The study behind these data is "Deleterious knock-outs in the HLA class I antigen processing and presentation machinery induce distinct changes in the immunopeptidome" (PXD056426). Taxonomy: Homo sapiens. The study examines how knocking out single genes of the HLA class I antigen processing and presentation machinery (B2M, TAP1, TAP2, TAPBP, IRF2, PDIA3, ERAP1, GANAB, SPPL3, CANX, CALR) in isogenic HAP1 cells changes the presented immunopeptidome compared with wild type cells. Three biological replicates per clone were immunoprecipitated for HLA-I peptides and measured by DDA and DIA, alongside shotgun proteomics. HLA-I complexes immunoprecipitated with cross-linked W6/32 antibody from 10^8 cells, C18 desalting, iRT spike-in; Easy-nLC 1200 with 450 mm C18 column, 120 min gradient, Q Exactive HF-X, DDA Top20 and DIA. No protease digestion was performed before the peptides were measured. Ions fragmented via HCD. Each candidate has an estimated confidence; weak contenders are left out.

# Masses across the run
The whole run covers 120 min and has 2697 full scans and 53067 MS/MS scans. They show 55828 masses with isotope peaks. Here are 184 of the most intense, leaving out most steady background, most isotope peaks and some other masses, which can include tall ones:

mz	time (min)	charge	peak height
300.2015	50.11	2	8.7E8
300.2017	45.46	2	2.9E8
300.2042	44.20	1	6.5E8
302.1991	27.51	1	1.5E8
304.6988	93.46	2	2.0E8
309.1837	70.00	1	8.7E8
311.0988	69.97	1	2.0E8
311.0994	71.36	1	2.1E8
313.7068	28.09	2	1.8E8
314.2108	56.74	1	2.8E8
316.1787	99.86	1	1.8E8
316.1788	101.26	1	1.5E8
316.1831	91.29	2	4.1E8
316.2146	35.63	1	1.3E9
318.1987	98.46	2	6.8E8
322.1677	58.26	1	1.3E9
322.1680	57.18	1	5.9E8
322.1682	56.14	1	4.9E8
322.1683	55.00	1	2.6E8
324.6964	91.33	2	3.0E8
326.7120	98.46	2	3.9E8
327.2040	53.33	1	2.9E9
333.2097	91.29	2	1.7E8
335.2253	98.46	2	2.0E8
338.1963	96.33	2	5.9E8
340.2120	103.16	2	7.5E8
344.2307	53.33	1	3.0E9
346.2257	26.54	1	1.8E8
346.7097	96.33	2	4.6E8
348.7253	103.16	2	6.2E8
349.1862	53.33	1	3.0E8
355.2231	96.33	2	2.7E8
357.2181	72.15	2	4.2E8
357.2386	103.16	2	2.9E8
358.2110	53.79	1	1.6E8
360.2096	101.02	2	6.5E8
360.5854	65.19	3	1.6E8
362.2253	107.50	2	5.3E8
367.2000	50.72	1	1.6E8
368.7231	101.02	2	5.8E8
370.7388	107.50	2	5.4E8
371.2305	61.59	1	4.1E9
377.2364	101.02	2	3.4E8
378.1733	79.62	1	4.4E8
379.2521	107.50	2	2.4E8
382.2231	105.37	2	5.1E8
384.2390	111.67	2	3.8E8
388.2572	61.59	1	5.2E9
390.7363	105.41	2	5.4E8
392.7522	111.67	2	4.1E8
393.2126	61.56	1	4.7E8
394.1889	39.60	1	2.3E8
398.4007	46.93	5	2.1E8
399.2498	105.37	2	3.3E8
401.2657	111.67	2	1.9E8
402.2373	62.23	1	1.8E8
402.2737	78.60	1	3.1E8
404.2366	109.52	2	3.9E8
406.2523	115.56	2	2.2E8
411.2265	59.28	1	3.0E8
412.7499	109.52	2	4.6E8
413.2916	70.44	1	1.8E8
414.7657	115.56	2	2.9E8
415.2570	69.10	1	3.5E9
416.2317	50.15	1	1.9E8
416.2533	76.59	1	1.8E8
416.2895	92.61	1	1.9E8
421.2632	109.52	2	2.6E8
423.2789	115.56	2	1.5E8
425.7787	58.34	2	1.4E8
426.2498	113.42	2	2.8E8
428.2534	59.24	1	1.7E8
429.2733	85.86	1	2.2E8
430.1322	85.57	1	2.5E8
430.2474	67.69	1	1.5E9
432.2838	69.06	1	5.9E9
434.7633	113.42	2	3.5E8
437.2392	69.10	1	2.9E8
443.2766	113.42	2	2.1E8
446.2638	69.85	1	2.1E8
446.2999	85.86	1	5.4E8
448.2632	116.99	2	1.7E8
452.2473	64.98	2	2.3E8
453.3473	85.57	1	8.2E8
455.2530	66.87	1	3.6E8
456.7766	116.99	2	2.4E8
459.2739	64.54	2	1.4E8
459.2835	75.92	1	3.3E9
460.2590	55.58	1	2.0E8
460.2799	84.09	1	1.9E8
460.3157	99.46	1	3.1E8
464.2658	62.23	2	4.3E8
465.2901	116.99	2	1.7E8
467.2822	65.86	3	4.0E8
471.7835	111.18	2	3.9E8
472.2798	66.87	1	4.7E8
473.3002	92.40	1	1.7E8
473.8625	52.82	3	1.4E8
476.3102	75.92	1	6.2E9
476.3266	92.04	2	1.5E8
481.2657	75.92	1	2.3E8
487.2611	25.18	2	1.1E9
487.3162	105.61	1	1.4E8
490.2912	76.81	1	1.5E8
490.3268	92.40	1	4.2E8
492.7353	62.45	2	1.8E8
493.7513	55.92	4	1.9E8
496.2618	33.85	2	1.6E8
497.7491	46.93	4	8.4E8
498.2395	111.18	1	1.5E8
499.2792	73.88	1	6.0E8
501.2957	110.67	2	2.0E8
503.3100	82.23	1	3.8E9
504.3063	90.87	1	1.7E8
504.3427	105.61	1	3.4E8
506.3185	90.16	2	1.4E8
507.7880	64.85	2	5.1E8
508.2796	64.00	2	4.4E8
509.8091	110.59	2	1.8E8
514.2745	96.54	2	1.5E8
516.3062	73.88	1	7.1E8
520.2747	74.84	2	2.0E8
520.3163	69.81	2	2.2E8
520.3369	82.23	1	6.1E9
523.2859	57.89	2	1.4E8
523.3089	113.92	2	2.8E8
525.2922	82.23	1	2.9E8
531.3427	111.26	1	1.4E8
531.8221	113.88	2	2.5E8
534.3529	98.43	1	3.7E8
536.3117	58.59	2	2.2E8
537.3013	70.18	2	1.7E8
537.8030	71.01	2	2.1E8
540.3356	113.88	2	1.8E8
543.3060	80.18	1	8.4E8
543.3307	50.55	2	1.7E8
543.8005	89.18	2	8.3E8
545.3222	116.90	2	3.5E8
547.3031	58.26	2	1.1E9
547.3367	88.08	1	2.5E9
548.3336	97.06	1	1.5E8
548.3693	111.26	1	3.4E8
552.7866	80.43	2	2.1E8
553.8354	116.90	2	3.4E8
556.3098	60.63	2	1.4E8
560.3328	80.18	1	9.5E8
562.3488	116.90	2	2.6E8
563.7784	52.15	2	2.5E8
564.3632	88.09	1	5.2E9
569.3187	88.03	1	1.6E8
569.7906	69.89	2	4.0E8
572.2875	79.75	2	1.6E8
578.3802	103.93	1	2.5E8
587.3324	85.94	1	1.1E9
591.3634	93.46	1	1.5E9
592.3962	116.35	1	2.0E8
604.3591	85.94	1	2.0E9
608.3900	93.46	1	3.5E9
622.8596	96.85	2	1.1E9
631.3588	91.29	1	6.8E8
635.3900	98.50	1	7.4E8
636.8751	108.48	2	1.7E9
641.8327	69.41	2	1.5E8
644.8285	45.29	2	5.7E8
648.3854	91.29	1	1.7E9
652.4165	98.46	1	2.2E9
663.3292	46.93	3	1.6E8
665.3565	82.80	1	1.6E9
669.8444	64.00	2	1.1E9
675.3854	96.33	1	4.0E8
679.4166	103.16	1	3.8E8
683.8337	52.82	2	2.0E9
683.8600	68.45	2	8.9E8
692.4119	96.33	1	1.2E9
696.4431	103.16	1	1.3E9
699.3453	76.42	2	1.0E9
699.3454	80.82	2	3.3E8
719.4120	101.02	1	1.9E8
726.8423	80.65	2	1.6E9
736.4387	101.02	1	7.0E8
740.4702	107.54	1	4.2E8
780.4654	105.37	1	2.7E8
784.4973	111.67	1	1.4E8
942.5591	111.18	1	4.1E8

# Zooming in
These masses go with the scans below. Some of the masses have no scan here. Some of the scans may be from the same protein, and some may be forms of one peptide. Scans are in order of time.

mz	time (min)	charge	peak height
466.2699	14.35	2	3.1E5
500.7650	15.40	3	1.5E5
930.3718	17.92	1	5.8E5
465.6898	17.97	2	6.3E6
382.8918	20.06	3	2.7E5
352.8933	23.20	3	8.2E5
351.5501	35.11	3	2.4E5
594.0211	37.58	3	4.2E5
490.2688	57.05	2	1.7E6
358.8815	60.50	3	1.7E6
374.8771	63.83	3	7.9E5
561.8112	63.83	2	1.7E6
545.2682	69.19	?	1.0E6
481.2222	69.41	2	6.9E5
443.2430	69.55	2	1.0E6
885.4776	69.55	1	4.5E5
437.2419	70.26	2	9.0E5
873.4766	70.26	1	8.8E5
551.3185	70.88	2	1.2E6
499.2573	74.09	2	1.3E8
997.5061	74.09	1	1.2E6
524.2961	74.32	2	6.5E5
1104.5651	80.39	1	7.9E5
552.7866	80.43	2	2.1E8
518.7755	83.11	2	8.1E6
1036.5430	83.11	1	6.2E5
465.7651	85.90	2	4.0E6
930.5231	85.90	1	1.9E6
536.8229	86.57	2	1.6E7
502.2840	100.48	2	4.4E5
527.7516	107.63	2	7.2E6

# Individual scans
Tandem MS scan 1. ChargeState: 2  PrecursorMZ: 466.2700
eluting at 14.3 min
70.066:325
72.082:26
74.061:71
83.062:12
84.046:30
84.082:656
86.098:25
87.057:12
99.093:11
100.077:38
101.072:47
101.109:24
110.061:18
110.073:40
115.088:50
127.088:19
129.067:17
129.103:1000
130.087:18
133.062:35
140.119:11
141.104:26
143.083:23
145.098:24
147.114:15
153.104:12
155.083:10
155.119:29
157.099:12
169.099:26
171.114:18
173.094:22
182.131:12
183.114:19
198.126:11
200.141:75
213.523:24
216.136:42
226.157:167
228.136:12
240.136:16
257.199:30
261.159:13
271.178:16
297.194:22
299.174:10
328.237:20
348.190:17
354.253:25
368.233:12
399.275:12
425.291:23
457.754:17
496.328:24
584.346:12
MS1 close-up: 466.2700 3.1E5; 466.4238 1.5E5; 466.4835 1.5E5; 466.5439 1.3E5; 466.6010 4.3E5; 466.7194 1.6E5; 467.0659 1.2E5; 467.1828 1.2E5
Peak assignments: 72.082 [imm(V)], 84.082 [imm(K-NH3)], 86.098 [imm(L/I)], 87.057 [imm(N)], 101.109 [a1], 133.062 [y1], 182.131 [b2-H2O], 183.114 [b2-NH3], 200.141 [b2], 261.159 [y2], 348.190 [y3], 457.754 [prec-NH3++], 584.346 [b6]
ID: KADGIVSKN (90%)
Source protein: Small ribosomal subunit protein eS21 (RPS21, P63220)

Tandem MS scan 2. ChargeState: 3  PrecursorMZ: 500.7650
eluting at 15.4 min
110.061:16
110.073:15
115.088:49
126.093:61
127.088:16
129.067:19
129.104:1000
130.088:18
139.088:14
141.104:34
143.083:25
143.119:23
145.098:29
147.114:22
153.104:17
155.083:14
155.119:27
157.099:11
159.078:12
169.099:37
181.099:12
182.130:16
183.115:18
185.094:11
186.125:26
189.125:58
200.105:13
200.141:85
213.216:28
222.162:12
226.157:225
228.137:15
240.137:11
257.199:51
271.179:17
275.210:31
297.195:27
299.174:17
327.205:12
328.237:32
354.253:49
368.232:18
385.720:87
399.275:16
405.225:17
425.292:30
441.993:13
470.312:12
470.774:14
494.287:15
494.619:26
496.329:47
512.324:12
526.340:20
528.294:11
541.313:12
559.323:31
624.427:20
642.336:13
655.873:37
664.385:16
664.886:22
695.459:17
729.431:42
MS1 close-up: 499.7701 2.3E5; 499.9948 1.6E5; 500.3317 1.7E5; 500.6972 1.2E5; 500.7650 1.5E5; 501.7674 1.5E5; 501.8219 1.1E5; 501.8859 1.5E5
Peak assignments: none
ID: no confident match

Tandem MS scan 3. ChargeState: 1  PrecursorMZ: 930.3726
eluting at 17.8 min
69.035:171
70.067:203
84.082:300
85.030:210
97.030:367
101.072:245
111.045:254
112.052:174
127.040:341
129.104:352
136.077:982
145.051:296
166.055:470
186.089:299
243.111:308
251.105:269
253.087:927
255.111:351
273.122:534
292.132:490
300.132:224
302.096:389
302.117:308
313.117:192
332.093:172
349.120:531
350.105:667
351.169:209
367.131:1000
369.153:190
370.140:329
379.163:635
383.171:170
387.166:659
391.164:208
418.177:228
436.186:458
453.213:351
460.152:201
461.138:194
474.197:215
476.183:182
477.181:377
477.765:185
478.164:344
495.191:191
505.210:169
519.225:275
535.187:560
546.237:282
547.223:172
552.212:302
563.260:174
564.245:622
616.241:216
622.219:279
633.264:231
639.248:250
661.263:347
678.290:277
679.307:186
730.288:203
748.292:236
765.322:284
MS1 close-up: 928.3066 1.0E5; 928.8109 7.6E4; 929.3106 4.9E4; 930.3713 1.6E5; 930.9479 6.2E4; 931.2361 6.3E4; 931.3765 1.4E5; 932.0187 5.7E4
Peak assignments: 101.072 [a2], 136.077 [imm(Y)], 166.055 [y1], 186.089 [internal-GQ], 243.111 [internal-QN], 251.105 [internal-YS], 253.087 [y2], 255.111 [internal-SGQ-H2O], 273.122 [internal-SGQ], 292.132 [b3], 300.132 [internal-GQN], 349.120 [y3-H2O], 351.169 [a4], 367.131 [y3], 379.163 [b4], 387.166 [internal-SGQN], 418.177 [b5-H2O], 436.186 [b5], 477.181 [y4-H2O], 478.164 [y4-NH3], 495.191 [y4], 535.187 [y5-NH3], 546.237 [b6-H2O], 547.223 [b6-NH3], 552.212 [y5], 564.245 [b6], 622.219 [y6-NH3], 639.248 [y6], 661.263 [b7-NH3], 678.290 [b7], 748.292 [b8-NH3], 765.322 [b8]
ID: AGYSGQNSM(+15.99) (98%)
Source protein: Heterogeneous nuclear ribonucleoprotein F (HNRNPF, P52597)

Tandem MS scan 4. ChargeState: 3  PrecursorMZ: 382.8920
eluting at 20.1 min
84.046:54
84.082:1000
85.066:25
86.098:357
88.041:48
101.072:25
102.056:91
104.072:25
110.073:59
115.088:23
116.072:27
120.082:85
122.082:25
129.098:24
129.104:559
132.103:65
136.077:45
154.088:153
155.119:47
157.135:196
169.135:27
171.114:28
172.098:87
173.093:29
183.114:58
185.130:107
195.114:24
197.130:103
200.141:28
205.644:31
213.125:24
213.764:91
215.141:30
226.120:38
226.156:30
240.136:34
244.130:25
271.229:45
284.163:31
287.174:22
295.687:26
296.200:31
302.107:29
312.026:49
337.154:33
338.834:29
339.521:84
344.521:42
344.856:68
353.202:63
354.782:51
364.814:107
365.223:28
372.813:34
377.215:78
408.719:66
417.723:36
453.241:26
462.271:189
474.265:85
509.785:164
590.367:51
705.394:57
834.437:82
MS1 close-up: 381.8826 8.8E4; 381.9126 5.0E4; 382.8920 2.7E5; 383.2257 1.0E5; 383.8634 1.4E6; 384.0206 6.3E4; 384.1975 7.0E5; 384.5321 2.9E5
Peak assignments: 84.046 [imm(E-H2O)], 84.082 [imm(K-NH3)], 86.098 [imm(L/I)], 88.041 [imm(D)], 102.056 [imm(E)], 132.103 [y1], 183.114 [b2-NH3], 200.141 [b2], 213.125 [b4-NH3++], 287.174 [y5-NH3++], 295.687 [y5++], 296.200 [b3-NH3], 353.202 [y6++], 377.215 [prec-NH3+++], 408.719 [y7-H2O++], 417.723 [y7++], 462.271 [y4], 474.265 [y8++], 509.785 [y9++], 590.367 [y5], 705.394 [y6], 834.437 [y7]
ID: KAIEDKSRSL (99%)
Source protein: Desmoplakin (DSP, P15924)

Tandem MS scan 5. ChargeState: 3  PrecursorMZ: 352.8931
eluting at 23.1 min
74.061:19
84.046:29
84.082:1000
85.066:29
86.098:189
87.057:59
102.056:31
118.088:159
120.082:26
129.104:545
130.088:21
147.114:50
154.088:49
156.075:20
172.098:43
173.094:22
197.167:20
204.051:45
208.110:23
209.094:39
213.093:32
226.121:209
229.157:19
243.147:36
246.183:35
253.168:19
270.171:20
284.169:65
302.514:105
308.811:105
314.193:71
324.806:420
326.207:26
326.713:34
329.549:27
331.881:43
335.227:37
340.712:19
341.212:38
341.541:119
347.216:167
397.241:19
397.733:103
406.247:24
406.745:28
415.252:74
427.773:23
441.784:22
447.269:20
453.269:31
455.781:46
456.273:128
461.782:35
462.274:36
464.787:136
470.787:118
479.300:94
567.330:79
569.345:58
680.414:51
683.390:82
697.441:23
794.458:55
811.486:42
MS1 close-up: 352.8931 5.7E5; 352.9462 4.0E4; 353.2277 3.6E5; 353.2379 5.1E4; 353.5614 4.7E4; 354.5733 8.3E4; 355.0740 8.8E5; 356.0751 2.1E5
Peak assignments: 84.082 [imm(K-NH3)], 86.098 [imm(L/I)], 87.057 [imm(N)], 118.088 [y1], 229.157 [y2-NH3], 246.183 [y2], 340.712 [b6-NH3++], 347.216 [prec-NH3+++], 397.241 [b7-H2O++], 397.733 [b7-NH3++], 406.247 [b7++], 455.781 [y8-H2O++], 456.273 [y8-NH3++], 461.782 [b8-NH3++], 464.787 [y8++], 680.414 [b6-NH3], 697.441 [b6], 794.458 [b7-NH3], 811.486 [b7]
ID: KLLDARNKV (85%)
Source protein: C-C motif chemokine 25 (CCL25, O15444)

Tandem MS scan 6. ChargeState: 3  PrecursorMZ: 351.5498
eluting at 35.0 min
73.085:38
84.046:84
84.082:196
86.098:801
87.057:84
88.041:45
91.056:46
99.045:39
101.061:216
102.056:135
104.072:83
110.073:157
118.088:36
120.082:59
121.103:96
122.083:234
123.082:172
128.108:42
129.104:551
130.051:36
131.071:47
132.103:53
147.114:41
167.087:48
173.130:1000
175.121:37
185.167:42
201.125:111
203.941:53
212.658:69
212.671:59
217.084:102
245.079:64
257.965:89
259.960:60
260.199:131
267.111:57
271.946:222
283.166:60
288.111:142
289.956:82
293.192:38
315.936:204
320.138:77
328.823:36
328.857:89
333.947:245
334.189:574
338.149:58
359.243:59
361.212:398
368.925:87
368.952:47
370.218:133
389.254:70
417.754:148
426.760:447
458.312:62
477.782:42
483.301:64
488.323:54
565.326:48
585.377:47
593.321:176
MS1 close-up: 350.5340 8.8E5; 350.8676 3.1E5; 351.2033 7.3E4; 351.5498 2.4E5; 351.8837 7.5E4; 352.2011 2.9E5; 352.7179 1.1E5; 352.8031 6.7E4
Peak assignments: 86.098 [imm(L/I)], 87.057 [imm(N)], 110.073 [imm(H)], 118.088 [y1], 173.130 [a2], 201.125 [b2], 361.212 [b6++], 370.218 [y6++], 417.754 [b7++], 426.760 [y7++], 483.301 [y8++]
ID: SLLHRNITV (99%)
Source protein: Vitamin K-dependent protein Z (PROZ, P22891)

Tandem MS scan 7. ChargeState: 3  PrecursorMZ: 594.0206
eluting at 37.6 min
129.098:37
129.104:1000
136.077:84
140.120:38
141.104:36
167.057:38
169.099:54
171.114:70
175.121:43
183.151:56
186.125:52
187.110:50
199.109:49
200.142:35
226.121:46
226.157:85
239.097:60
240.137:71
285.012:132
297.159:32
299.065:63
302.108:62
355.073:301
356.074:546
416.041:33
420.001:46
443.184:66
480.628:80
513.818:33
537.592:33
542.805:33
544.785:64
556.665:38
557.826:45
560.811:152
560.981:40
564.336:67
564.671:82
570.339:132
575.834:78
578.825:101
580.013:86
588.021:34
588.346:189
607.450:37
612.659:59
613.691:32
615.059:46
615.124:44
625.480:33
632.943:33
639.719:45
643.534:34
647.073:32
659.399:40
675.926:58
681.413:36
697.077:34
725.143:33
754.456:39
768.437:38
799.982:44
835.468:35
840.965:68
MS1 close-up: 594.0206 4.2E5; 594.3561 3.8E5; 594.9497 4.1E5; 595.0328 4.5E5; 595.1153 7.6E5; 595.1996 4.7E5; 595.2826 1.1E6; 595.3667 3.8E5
Peak assignments: none
ID: no reliable match

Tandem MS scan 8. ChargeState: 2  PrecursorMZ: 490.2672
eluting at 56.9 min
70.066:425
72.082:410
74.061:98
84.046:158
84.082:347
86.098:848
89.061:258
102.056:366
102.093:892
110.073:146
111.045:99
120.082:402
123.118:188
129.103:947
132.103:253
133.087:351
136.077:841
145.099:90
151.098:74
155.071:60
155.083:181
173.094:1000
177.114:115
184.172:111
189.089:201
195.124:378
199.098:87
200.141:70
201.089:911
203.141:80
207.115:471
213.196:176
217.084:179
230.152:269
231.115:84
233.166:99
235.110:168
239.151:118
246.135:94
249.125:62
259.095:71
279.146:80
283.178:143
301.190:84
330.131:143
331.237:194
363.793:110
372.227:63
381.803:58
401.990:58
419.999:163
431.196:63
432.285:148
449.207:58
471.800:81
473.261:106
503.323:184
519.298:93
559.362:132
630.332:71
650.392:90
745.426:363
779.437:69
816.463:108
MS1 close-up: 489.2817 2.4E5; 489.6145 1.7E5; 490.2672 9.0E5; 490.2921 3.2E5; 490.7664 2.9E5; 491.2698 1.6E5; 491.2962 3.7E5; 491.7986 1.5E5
Peak assignments: 74.061 [imm(T)], 84.046 [imm(E-H2O)], 84.082 [imm(K-NH3)], 86.098 [imm(L/I)], 102.056 [imm(E)], 120.082 [imm(F)], 132.103 [y1], 173.094 [a2], 201.089 [b2], 203.141 [y2], 283.178 [internal-ATK-H2O], 301.190 [internal-ATK], 330.131 [b3], 331.237 [y3], 372.227 [internal-ATKA], 432.285 [y4], 449.207 [internal-EFAT], 503.323 [y5], 650.392 [y6], 779.437 [y7]
ID: AEEFATKAL (90%)
Source protein: Protein TANC2 (TANC2, Q9HCD6)

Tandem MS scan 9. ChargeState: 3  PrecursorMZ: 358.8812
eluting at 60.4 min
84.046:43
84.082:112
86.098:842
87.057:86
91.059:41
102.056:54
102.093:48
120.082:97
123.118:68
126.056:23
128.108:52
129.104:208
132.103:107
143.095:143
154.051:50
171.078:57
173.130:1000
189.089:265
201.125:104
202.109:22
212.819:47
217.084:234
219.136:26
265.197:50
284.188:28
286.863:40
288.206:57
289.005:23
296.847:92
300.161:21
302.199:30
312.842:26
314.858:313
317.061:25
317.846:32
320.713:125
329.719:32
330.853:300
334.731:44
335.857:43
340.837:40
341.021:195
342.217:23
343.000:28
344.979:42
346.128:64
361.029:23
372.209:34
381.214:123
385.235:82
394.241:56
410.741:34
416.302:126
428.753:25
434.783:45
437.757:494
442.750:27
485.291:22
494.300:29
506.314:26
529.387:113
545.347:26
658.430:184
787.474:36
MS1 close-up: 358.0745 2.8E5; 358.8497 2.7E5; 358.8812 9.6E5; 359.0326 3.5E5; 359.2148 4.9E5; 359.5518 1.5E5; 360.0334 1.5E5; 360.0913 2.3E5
Peak assignments: 84.046 [imm(E-H2O)], 84.082 [imm(K-NH3)], 86.098 [imm(L/I)], 102.056 [imm(E)], 132.103 [y1], 173.130 [a2], 189.089 [internal-SE-CO], 201.125 [b2], 217.084 [internal-SE], 265.197 [y4++], 288.206 [y2], 320.713 [y5-H2O++], 329.719 [y5++], 346.128 [internal-SEE], 385.235 [y6-H2O++], 394.241 [y6++], 416.302 [y3], 428.753 [y7-H2O++], 437.757 [y7++], 485.291 [y8-H2O++], 494.300 [y8++], 529.387 [y4], 658.430 [y5], 787.474 [y6]
ID: SLSEEIKRL (99%)
Source protein: Desmoplakin (DSP, P15924)

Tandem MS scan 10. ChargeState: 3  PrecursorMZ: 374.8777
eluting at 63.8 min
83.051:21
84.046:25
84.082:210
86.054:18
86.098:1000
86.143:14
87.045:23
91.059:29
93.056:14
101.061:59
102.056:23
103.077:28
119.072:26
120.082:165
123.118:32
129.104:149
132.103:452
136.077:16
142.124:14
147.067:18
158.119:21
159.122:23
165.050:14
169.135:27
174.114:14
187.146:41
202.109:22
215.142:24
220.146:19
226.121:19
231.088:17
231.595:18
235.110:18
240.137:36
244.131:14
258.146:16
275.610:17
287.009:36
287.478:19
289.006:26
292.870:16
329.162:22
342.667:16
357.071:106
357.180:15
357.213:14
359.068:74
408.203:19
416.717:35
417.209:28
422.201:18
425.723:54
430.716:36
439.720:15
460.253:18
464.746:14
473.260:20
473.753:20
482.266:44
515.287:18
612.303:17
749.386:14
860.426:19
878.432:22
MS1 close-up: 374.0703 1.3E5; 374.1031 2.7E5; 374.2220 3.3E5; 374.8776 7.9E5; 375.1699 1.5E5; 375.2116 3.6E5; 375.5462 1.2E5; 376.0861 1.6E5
Peak assignments: 84.046 [imm(E-H2O)], 84.082 [imm(K-NH3)], 86.098 [imm(L/I)], 102.056 [imm(E)], 120.082 [imm(F)], 132.103 [y1], 187.146 [internal-TI-CO], 215.142 [internal-TI], 240.137 [b2-H2O], 244.131 [internal-KD], 258.146 [b2], 430.716 [b7-H2O++], 439.720 [b7++], 515.287 [b4], 612.303 [b5-H2O], 860.426 [b7-H2O], 878.432 [b7]
ID: KEEKDFTIL (99%)
Source protein: Outer dense fiber protein 2 (ODF2, Q5BJF6)

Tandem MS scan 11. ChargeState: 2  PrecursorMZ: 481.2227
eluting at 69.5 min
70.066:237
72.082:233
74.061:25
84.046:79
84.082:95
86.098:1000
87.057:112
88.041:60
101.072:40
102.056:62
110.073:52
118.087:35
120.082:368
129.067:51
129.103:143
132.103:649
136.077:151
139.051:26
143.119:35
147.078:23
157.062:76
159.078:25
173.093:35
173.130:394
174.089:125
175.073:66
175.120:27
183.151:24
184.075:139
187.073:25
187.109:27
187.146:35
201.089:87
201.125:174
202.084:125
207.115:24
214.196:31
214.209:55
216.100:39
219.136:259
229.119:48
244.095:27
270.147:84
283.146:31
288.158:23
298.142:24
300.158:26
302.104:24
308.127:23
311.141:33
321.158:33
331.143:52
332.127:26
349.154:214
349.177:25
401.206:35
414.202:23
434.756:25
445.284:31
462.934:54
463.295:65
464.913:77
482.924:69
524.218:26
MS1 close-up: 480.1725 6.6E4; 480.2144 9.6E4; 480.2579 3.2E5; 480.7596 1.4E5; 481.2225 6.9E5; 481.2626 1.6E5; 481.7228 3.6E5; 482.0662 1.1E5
Peak assignments: 86.098 [imm(L/I)], 87.057 [a1], 120.082 [imm(F)], 132.103 [y1], 136.077 [imm(Y)], 147.078 [internal-SS-CO], 157.062 [internal-SS-H2O], 174.089 [a2], 175.073 [internal-SS], 184.075 [b2-H2O], 201.125 [y2-H2O], 202.084 [b2], 219.136 [y2], 283.146 [internal-FY-CO], 288.158 [y3-H2O], 308.127 [internal-YGS], 311.141 [internal-FY], 321.158 [a3], 331.143 [b3-H2O], 332.127 [b3-NH3], 349.154 [b3]
ID: NSFYGSSSL (60%)
Source protein: Pumilio homolog 2 (PUM2, Q8TB72), if the peptide is right

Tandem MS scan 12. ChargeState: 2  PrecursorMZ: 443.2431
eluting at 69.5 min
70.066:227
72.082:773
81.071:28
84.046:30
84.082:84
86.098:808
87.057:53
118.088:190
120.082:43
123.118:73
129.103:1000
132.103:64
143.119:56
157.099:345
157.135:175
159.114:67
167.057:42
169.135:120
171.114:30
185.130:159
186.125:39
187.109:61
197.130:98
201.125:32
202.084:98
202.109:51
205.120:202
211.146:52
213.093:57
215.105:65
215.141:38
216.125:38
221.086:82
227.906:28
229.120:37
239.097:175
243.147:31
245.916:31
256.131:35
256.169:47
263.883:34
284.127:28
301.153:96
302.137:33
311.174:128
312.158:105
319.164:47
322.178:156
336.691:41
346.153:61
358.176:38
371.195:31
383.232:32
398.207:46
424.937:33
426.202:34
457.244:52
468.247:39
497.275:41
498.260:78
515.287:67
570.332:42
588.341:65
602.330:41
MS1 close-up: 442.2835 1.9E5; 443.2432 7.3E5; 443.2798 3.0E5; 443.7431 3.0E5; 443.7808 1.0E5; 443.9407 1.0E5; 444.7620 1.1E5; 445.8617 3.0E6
Peak assignments: 70.066 [imm(P)], 72.082 [imm(V)], 87.057 [imm(N)], 118.088 [y1], 129.103 [a2], 157.099 [b2], 169.135 [internal-PV-CO], 187.109 [y2-H2O], 197.130 [internal-PV], 202.084 [internal-NS], 205.120 [y2], 213.093 [internal-DP], 215.105 [internal-VD], 256.169 [b3], 301.153 [y3-H2O], 302.137 [y3-NH3], 311.174 [internal-PVN], 312.158 [internal-VDP], 319.164 [y3], 371.195 [b4], 398.207 [internal-PVNS], 426.202 [internal-DPVN], 468.247 [b5], 497.275 [y5-H2O], 498.260 [y5-NH3], 515.287 [y5]
ID: GVVDPVNSV (99%)
Source protein: Desmoplakin (DSP, P15924)

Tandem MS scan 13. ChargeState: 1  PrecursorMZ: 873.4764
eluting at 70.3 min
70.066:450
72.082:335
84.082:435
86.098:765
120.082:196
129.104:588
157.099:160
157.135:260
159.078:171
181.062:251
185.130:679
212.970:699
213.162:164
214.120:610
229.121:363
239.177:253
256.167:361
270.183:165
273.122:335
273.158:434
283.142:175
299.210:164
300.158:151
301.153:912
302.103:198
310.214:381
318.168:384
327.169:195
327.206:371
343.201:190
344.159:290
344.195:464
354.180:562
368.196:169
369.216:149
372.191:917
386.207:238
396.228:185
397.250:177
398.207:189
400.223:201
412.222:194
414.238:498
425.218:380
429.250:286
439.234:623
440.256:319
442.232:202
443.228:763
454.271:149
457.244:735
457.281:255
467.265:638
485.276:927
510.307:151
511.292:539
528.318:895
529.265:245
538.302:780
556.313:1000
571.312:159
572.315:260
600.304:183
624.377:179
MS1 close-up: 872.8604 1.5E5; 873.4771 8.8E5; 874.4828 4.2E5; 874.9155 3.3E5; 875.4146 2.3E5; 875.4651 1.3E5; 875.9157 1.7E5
Peak assignments: 72.082 [imm(V)], 86.098 [imm(L/I)], 157.135 [a2], 185.130 [b2], 214.120 [internal-GGV], 256.167 [b3], 270.183 [internal-GVL], 273.122 [internal-ASGG], 300.158 [y3-H2O], 301.153 [internal-SGGV], 318.168 [y3], 327.206 [internal-GGVL], 343.201 [b4], 400.223 [b5], 429.250 [a6], 439.234 [b6-H2O], 457.244 [b6], 528.318 [a7], 538.302 [b7-H2O], 556.313 [b7], 600.304 [y7-H2O]
ID: ALASGGVLDA (99%)
Source protein: Beta-1,4-glucuronyltransferase 1 (B4GAT1, O43505)

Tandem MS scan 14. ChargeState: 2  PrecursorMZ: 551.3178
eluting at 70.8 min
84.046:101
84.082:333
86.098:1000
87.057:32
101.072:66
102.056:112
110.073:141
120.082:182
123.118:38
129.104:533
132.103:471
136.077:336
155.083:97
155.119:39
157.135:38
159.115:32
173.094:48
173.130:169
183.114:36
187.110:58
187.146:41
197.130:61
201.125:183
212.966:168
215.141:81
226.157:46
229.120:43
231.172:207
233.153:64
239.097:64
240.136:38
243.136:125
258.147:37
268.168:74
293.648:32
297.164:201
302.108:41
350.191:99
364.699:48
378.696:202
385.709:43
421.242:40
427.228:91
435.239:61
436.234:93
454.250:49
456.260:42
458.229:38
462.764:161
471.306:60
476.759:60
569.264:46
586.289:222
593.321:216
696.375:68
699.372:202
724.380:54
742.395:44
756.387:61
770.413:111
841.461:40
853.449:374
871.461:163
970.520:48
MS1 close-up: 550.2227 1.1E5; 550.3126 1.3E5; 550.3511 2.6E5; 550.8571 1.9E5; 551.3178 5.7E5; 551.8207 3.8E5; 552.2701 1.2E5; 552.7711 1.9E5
Peak assignments: 84.046 [imm(E-H2O)], 84.082 [imm(K-NH3)], 86.098 [imm(L/I)], 101.072 [imm(Q)], 102.056 [imm(E)], 132.103 [y1], 155.083 [internal-AT-H2O], 173.094 [internal-AT], 173.130 [internal-TV-CO], 183.114 [internal-TV-H2O], 201.125 [internal-TV], 231.172 [y2], 240.136 [b2-H2O], 258.147 [b2], 293.648 [b5++], 350.191 [b6++], 385.709 [b7++], 427.228 [b8-H2O++], 436.234 [b8++], 458.229 [b4], 476.759 [b9-H2O++], 569.264 [b5-NH3], 586.289 [b5], 699.372 [b6], 770.413 [b7], 853.449 [b8-H2O], 871.461 [b8]
ID: KEEAQLATVL (99%)
Source protein: Beta-1,4-glucuronyltransferase 1 (B4GAT1, O43505)

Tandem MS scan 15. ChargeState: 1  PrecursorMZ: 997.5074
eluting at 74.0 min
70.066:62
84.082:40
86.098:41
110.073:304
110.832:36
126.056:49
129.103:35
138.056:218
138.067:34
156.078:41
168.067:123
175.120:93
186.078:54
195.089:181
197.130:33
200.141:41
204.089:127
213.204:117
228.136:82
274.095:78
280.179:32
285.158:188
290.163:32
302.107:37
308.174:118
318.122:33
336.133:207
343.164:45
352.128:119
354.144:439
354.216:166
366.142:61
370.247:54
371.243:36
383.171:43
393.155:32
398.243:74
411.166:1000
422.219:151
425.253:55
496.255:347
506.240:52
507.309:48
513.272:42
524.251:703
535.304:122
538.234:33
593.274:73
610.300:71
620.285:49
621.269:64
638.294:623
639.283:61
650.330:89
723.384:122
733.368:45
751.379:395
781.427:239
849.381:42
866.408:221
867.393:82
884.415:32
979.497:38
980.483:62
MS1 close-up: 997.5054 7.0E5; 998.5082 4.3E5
Peak assignments: 86.098 [imm(L/I)], 110.073 [imm(H)], 195.089 [internal-HG], 200.141 [internal-IN-CO], 228.136 [internal-IN], 285.158 [internal-GIN], 308.174 [internal-HGI], 343.164 [internal-NID], 354.144 [b3], 383.171 [a4], 393.155 [b4-H2O], 398.243 [internal-GINI], 411.166 [b4], 422.219 [internal-HGIN], 496.255 [a5], 506.240 [b5-H2O], 524.251 [b5], 610.300 [a6], 620.285 [b6-H2O], 621.269 [b6-NH3], 638.294 [b6], 723.384 [a7], 733.368 [b7-H2O], 751.379 [b7], 781.427 [y7], 849.381 [b8-NH3], 866.408 [b8], 979.497 [prec-H2O], 980.483 [prec-NH3]
ID: SEHGINIDL (99%)
Source protein: Protein SON (SON, P18583)

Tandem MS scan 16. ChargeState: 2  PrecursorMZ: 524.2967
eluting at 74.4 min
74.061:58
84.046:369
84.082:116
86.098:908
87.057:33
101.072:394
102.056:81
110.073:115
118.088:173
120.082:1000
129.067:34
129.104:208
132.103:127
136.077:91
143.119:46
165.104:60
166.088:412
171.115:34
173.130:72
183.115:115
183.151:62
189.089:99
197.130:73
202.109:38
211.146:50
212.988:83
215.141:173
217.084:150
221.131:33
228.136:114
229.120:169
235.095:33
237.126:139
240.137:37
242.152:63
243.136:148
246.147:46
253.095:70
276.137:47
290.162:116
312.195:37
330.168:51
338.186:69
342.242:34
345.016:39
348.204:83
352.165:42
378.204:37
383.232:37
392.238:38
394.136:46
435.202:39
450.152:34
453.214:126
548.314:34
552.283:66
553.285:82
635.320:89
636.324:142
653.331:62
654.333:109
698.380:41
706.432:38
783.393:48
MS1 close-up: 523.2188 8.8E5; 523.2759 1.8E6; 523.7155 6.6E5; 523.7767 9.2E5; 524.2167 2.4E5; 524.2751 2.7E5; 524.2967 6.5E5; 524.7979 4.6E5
Peak assignments: 74.061 [imm(T)], 84.046 [imm(E-H2O)], 84.082 [imm(K-NH3)], 86.098 [imm(L/I)], 102.056 [imm(E)], 120.082 [imm(F)], 166.088 [y1], 215.141 [a2], 237.126 [y2], 243.136 [b2], 290.162 [b5-H2O++], 312.195 [internal-PTI], 383.232 [internal-PTIA], 548.314 [y5], 698.380 [b6]
ID: LEEKPTIAF (99%)
Source protein: Forkhead box protein K1 (FOXK1, P85037)

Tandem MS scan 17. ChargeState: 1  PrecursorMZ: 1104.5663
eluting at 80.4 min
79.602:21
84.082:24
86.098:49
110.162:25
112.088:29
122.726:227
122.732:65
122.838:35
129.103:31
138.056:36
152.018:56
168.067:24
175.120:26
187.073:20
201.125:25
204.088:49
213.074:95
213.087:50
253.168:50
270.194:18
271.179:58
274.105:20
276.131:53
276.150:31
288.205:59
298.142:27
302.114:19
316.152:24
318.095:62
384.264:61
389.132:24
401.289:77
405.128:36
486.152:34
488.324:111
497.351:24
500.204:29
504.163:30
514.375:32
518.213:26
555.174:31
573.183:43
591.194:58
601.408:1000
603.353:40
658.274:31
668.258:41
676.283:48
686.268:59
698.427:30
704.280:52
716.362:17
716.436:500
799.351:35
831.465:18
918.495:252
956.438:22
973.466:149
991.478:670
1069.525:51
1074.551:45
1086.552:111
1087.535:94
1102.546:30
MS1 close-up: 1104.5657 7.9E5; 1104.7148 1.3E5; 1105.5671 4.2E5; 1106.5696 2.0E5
Peak assignments: 86.098 [imm(L/I)], 112.088 [imm(R-NH3)], 187.073 [b2], 201.125 [internal-SI], 270.194 [y2-H2O], 274.105 [b3], 288.205 [y2], 298.142 [internal-DSI-H2O], 316.152 [internal-DSI], 318.095 [internal-SDD], 389.132 [b4], 401.289 [y3], 405.128 [internal-SDDS], 486.152 [b5-H2O], 504.163 [b5], 514.375 [y4], 573.183 [b6-H2O], 591.194 [b6], 601.408 [y5], 676.283 [a7], 686.268 [b7-H2O], 698.427 [y6-H2O], 704.280 [b7], 716.436 [y6], 799.351 [b8-H2O], 831.465 [y7], 918.495 [y8], 956.438 [b9-NH3], 973.466 [b9], 1086.552 [prec-H2O], 1087.535 [prec-NH3]
ID: GESDDSILRL (99%)
Source protein: Small ribosomal subunit protein eS21 (RPS21, P63220)

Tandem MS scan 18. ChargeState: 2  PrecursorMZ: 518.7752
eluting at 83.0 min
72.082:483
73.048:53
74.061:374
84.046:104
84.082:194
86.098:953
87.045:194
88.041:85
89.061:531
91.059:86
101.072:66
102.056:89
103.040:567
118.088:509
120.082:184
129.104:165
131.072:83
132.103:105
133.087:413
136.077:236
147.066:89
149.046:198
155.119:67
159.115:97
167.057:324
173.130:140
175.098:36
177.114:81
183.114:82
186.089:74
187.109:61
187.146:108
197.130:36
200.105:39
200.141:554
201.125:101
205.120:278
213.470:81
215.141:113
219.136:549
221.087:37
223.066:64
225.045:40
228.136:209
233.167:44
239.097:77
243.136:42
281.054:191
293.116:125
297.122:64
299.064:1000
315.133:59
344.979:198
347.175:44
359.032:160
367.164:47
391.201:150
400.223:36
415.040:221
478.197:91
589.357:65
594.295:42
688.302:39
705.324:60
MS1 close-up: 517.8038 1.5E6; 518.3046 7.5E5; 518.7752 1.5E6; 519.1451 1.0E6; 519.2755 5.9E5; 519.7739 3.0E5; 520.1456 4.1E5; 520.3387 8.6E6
Peak assignments: 72.082 [imm(V)], 74.061 [imm(T)], 84.046 [imm(E-H2O)], 86.098 [imm(L/I)], 101.072 [imm(Q)], 102.056 [imm(E)], 118.088 [y1], 136.077 [imm(Y)], 200.141 [a2], 201.125 [y2-H2O], 219.136 [y2], 228.136 [b2], 297.122 [internal-EGQ-H2O], 315.133 [internal-EGQ], 391.201 [b3], 400.223 [internal-GQIT], 478.197 [internal-YEGQ], 688.302 [b6-NH3], 705.324 [b6]
ID: NLYEGQITV (99%)
Source protein: Phospholipid-transporting ATPase ABCA3 (ABCA3, Q99758)

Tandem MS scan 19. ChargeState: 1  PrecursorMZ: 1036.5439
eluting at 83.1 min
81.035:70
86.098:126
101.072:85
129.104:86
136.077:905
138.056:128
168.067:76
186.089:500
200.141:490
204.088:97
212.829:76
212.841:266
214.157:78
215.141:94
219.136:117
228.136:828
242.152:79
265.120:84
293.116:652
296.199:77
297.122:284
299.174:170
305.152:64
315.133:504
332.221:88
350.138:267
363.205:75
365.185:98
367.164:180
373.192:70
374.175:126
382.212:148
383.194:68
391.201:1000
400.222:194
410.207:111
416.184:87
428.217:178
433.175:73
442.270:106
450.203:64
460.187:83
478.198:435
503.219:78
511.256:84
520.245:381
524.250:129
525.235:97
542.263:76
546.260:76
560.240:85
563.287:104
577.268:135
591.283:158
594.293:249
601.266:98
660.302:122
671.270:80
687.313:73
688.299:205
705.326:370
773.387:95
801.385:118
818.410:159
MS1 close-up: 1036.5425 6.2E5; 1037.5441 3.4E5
Same neutral mass as scan 18, at another charge and at about the same time. Shared peaks include scan 18's b2, b3, b6 and y2.
Peak assignments: 86.098 [imm(L/I)], 101.072 [imm(Q)], 136.077 [imm(Y)], 186.089 [internal-GQ], 200.141 [a2], 214.157 [internal-QI-CO], 215.141 [internal-IT], 219.136 [y2], 228.136 [b2], 242.152 [internal-QI], 265.120 [internal-YE-CO], 293.116 [internal-YE], 297.122 [internal-EGQ-H2O], 299.174 [internal-GQI], 315.133 [internal-EGQ], 332.221 [y3], 350.138 [internal-YEG], 363.205 [a3], 391.201 [b3], 400.222 [internal-GQIT], 428.217 [internal-EGQI], 442.270 [y4-H2O], 478.198 [internal-YEGQ], 503.219 [b4-NH3], 520.245 [b4], 560.240 [b5-NH3], 577.268 [b5], 687.313 [b6-H2O], 688.299 [b6-NH3], 705.326 [b6], 801.385 [b7-NH3], 818.410 [b7]
ID: NLYEGQITV (99%)
Source protein: Phospholipid-transporting ATPase ABCA3 (ABCA3, Q99758)

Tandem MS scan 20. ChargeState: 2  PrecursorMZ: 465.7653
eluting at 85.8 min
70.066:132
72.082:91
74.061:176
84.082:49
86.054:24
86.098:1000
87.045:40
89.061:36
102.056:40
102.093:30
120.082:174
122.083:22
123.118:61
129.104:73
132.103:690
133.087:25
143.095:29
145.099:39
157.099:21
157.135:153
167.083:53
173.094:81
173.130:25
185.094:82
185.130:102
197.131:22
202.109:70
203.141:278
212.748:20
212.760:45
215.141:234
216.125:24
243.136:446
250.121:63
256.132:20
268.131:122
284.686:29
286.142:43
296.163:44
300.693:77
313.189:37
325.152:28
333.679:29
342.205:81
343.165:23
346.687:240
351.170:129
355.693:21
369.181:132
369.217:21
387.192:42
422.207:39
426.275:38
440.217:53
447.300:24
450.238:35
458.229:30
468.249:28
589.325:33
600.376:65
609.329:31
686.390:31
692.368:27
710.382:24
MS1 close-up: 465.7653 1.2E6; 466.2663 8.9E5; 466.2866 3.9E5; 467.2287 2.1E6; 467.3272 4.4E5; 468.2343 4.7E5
Peak assignments: 70.066 [imm(P)], 72.082 [imm(V)], 74.061 [imm(T)], 86.098 [imm(L/I)], 102.056 [imm(E)], 132.103 [y1], 145.099 [internal-TA-CO], 157.099 [internal-PS-CO], 167.083 [internal-PS-H2O], 173.094 [internal-TA], 185.094 [internal-PS], 185.130 [y2-H2O], 197.131 [internal-VP], 203.141 [y2], 215.141 [a2], 243.136 [b2], 268.131 [internal-PST-H2O], 286.142 [internal-PST], 342.205 [b3], 387.192 [internal-PSTT], 458.229 [internal-PSTTA], 589.325 [y6], 609.329 [b6-H2O], 710.382 [b7-H2O]
ID: LEVPSTTAL (99%)
Source protein: Protein SON (SON, P18583)

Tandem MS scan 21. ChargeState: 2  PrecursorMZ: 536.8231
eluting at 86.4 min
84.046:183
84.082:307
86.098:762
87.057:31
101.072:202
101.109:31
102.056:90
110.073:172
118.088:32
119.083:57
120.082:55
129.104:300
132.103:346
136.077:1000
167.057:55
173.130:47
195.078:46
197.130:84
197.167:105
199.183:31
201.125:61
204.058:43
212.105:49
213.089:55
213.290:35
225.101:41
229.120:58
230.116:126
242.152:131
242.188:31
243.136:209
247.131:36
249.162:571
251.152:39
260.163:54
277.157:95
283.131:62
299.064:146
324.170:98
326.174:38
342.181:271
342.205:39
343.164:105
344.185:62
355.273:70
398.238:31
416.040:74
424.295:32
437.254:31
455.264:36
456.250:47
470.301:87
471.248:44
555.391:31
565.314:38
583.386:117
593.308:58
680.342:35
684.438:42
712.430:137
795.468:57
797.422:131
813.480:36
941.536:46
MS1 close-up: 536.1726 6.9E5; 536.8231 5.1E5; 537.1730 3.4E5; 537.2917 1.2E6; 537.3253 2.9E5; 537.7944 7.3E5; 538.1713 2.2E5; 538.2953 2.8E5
Peak assignments: 84.046 [imm(E-H2O)], 84.082 [imm(K-NH3)], 86.098 [imm(L/I)], 101.072 [imm(Q)], 101.109 [a1], 102.056 [imm(E)], 132.103 [y1], 242.152 [y2-H2O], 242.188 [b2], 243.136 [y2-NH3], 260.163 [y2], 342.205 [internal-ILD], 344.185 [y3-NH3], 355.273 [b3], 398.238 [b7-H2O++], 470.301 [b4], 471.248 [internal-LDLE], 555.391 [a5], 583.386 [b5], 684.438 [a6], 712.430 [b6], 795.468 [b7-H2O], 813.480 [b7], 941.536 [b8]
ID: KILDLETQL (99%)
Source protein: Outer dense fiber protein 2 (ODF2, Q5BJF6)

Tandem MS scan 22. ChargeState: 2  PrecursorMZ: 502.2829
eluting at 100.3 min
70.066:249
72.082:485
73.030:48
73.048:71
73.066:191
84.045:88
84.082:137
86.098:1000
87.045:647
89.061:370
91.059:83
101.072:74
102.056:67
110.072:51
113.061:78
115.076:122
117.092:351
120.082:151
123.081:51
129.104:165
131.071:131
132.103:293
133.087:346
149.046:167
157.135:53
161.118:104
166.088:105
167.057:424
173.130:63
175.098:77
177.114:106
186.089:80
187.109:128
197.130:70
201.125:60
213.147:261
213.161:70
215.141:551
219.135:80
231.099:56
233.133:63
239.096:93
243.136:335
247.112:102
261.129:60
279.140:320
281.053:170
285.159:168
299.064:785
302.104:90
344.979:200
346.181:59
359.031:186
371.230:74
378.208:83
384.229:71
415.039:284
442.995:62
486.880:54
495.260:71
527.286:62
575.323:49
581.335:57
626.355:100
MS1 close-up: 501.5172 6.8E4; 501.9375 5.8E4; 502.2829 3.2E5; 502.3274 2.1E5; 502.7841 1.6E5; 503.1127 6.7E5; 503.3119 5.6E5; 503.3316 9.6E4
Peak assignments: 72.082 [imm(V)], 84.045 [imm(E-H2O)], 86.098 [imm(L/I)], 101.072 [imm(Q)], 102.056 [imm(E)], 132.103 [y1], 215.141 [a2], 243.136 [b2], 261.129 [y2-H2O], 279.140 [y2], 285.159 [internal-VGQ], 346.181 [internal-VVM(+15.99)], 378.208 [y3], 384.229 [internal-VGQV], 527.286 [b5], 626.355 [b6]
ID: LEVGQVVM(+15.99)L (85%)
Source protein: E3 ubiquitin-protein ligase UHRF1 (UHRF1, Q96T88)

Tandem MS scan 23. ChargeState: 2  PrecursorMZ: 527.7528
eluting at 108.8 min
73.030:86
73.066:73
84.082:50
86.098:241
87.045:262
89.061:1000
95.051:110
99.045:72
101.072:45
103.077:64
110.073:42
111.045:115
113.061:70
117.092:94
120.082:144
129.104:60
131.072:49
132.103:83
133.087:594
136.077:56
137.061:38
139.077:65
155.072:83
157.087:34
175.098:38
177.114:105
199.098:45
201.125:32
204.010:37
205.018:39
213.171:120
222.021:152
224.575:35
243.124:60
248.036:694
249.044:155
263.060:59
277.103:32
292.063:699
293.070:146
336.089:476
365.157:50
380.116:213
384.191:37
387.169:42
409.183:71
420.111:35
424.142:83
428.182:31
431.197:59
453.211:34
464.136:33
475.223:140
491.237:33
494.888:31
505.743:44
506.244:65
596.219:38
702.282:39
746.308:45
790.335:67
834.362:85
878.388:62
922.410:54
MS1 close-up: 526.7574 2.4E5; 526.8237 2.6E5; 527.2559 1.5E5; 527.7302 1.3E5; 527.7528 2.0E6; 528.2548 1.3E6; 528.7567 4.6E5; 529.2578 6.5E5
Peak assignments: none
ID: unidentified

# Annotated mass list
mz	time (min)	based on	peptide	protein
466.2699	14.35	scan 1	KADGIVSKN	RPS21
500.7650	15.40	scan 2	no label	-
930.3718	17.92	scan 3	AGYSGQNSM(+15.99)	HNRNPF
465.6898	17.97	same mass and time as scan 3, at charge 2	AGYSGQNSM(+15.99)	HNRNPF
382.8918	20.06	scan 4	KAIEDKSRSL	DSP
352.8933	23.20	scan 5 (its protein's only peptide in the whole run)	KLLDARNKV	CCL25 (rests on one peptide)
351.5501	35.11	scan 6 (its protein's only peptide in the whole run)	SLLHRNITV	PROZ (rests on one peptide)
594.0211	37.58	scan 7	no label	-
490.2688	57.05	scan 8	AEEFATKAL	TANC2
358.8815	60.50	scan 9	SLSEEIKRL	DSP
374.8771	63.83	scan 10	KEEKDFTIL	ODF2
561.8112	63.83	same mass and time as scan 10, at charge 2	KEEKDFTIL	ODF2
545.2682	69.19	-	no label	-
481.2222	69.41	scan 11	NSFYGSSSL (uncertain)	PUM2, if the peptide is right
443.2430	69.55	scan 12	GVVDPVNSV	DSP
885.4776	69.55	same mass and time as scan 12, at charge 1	GVVDPVNSV	DSP
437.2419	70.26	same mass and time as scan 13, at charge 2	ALASGGVLDA	B4GAT1
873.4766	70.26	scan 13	ALASGGVLDA	B4GAT1
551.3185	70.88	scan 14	KEEAQLATVL	B4GAT1
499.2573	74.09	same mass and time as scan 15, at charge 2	SEHGINIDL	SON
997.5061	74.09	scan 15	SEHGINIDL	SON
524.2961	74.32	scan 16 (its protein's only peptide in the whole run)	LEEKPTIAF	FOXK1 (rests on one peptide)
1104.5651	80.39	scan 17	GESDDSILRL	RPS21
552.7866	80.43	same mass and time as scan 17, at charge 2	GESDDSILRL	RPS21
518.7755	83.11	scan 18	NLYEGQITV	ABCA3
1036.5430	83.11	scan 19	NLYEGQITV	ABCA3
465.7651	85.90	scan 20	LEVPSTTAL	SON
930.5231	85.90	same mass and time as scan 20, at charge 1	LEVPSTTAL	SON
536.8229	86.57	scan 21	KILDLETQL	ODF2
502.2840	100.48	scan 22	LEVGQVVM(+15.99)L	UHRF1
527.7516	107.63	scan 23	no label	-

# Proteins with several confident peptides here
- Scans 1 and 17: 2 peptides of Small ribosomal subunit protein eS21 (RPS21, P63220). These scans cover residues 63-72 and 74-82 of its 83 residues.
- Scans 4, 9 and 12: 3 peptides of Desmoplakin (DSP, P15924). These scans cover residues 1404-1412, 1687-1696 and 2133-2141 of its 2871 residues.
- Scans 10 and 21: 2 peptides of Outer dense fiber protein 2 (ODF2, Q5BJF6). These scans cover residues 187-195 and 743-751 of its 829 residues.
- Scans 13 and 14: 2 peptides of Beta-1,4-glucuronyltransferase 1 (B4GAT1, O43505). These scans cover residues 66-75 and 129-138 of its 415 residues.
- Scans 15 and 20: 2 peptides of Protein SON (SON, P18583). These scans cover residues 673-681 and 1526-1534 of its 2426 residues.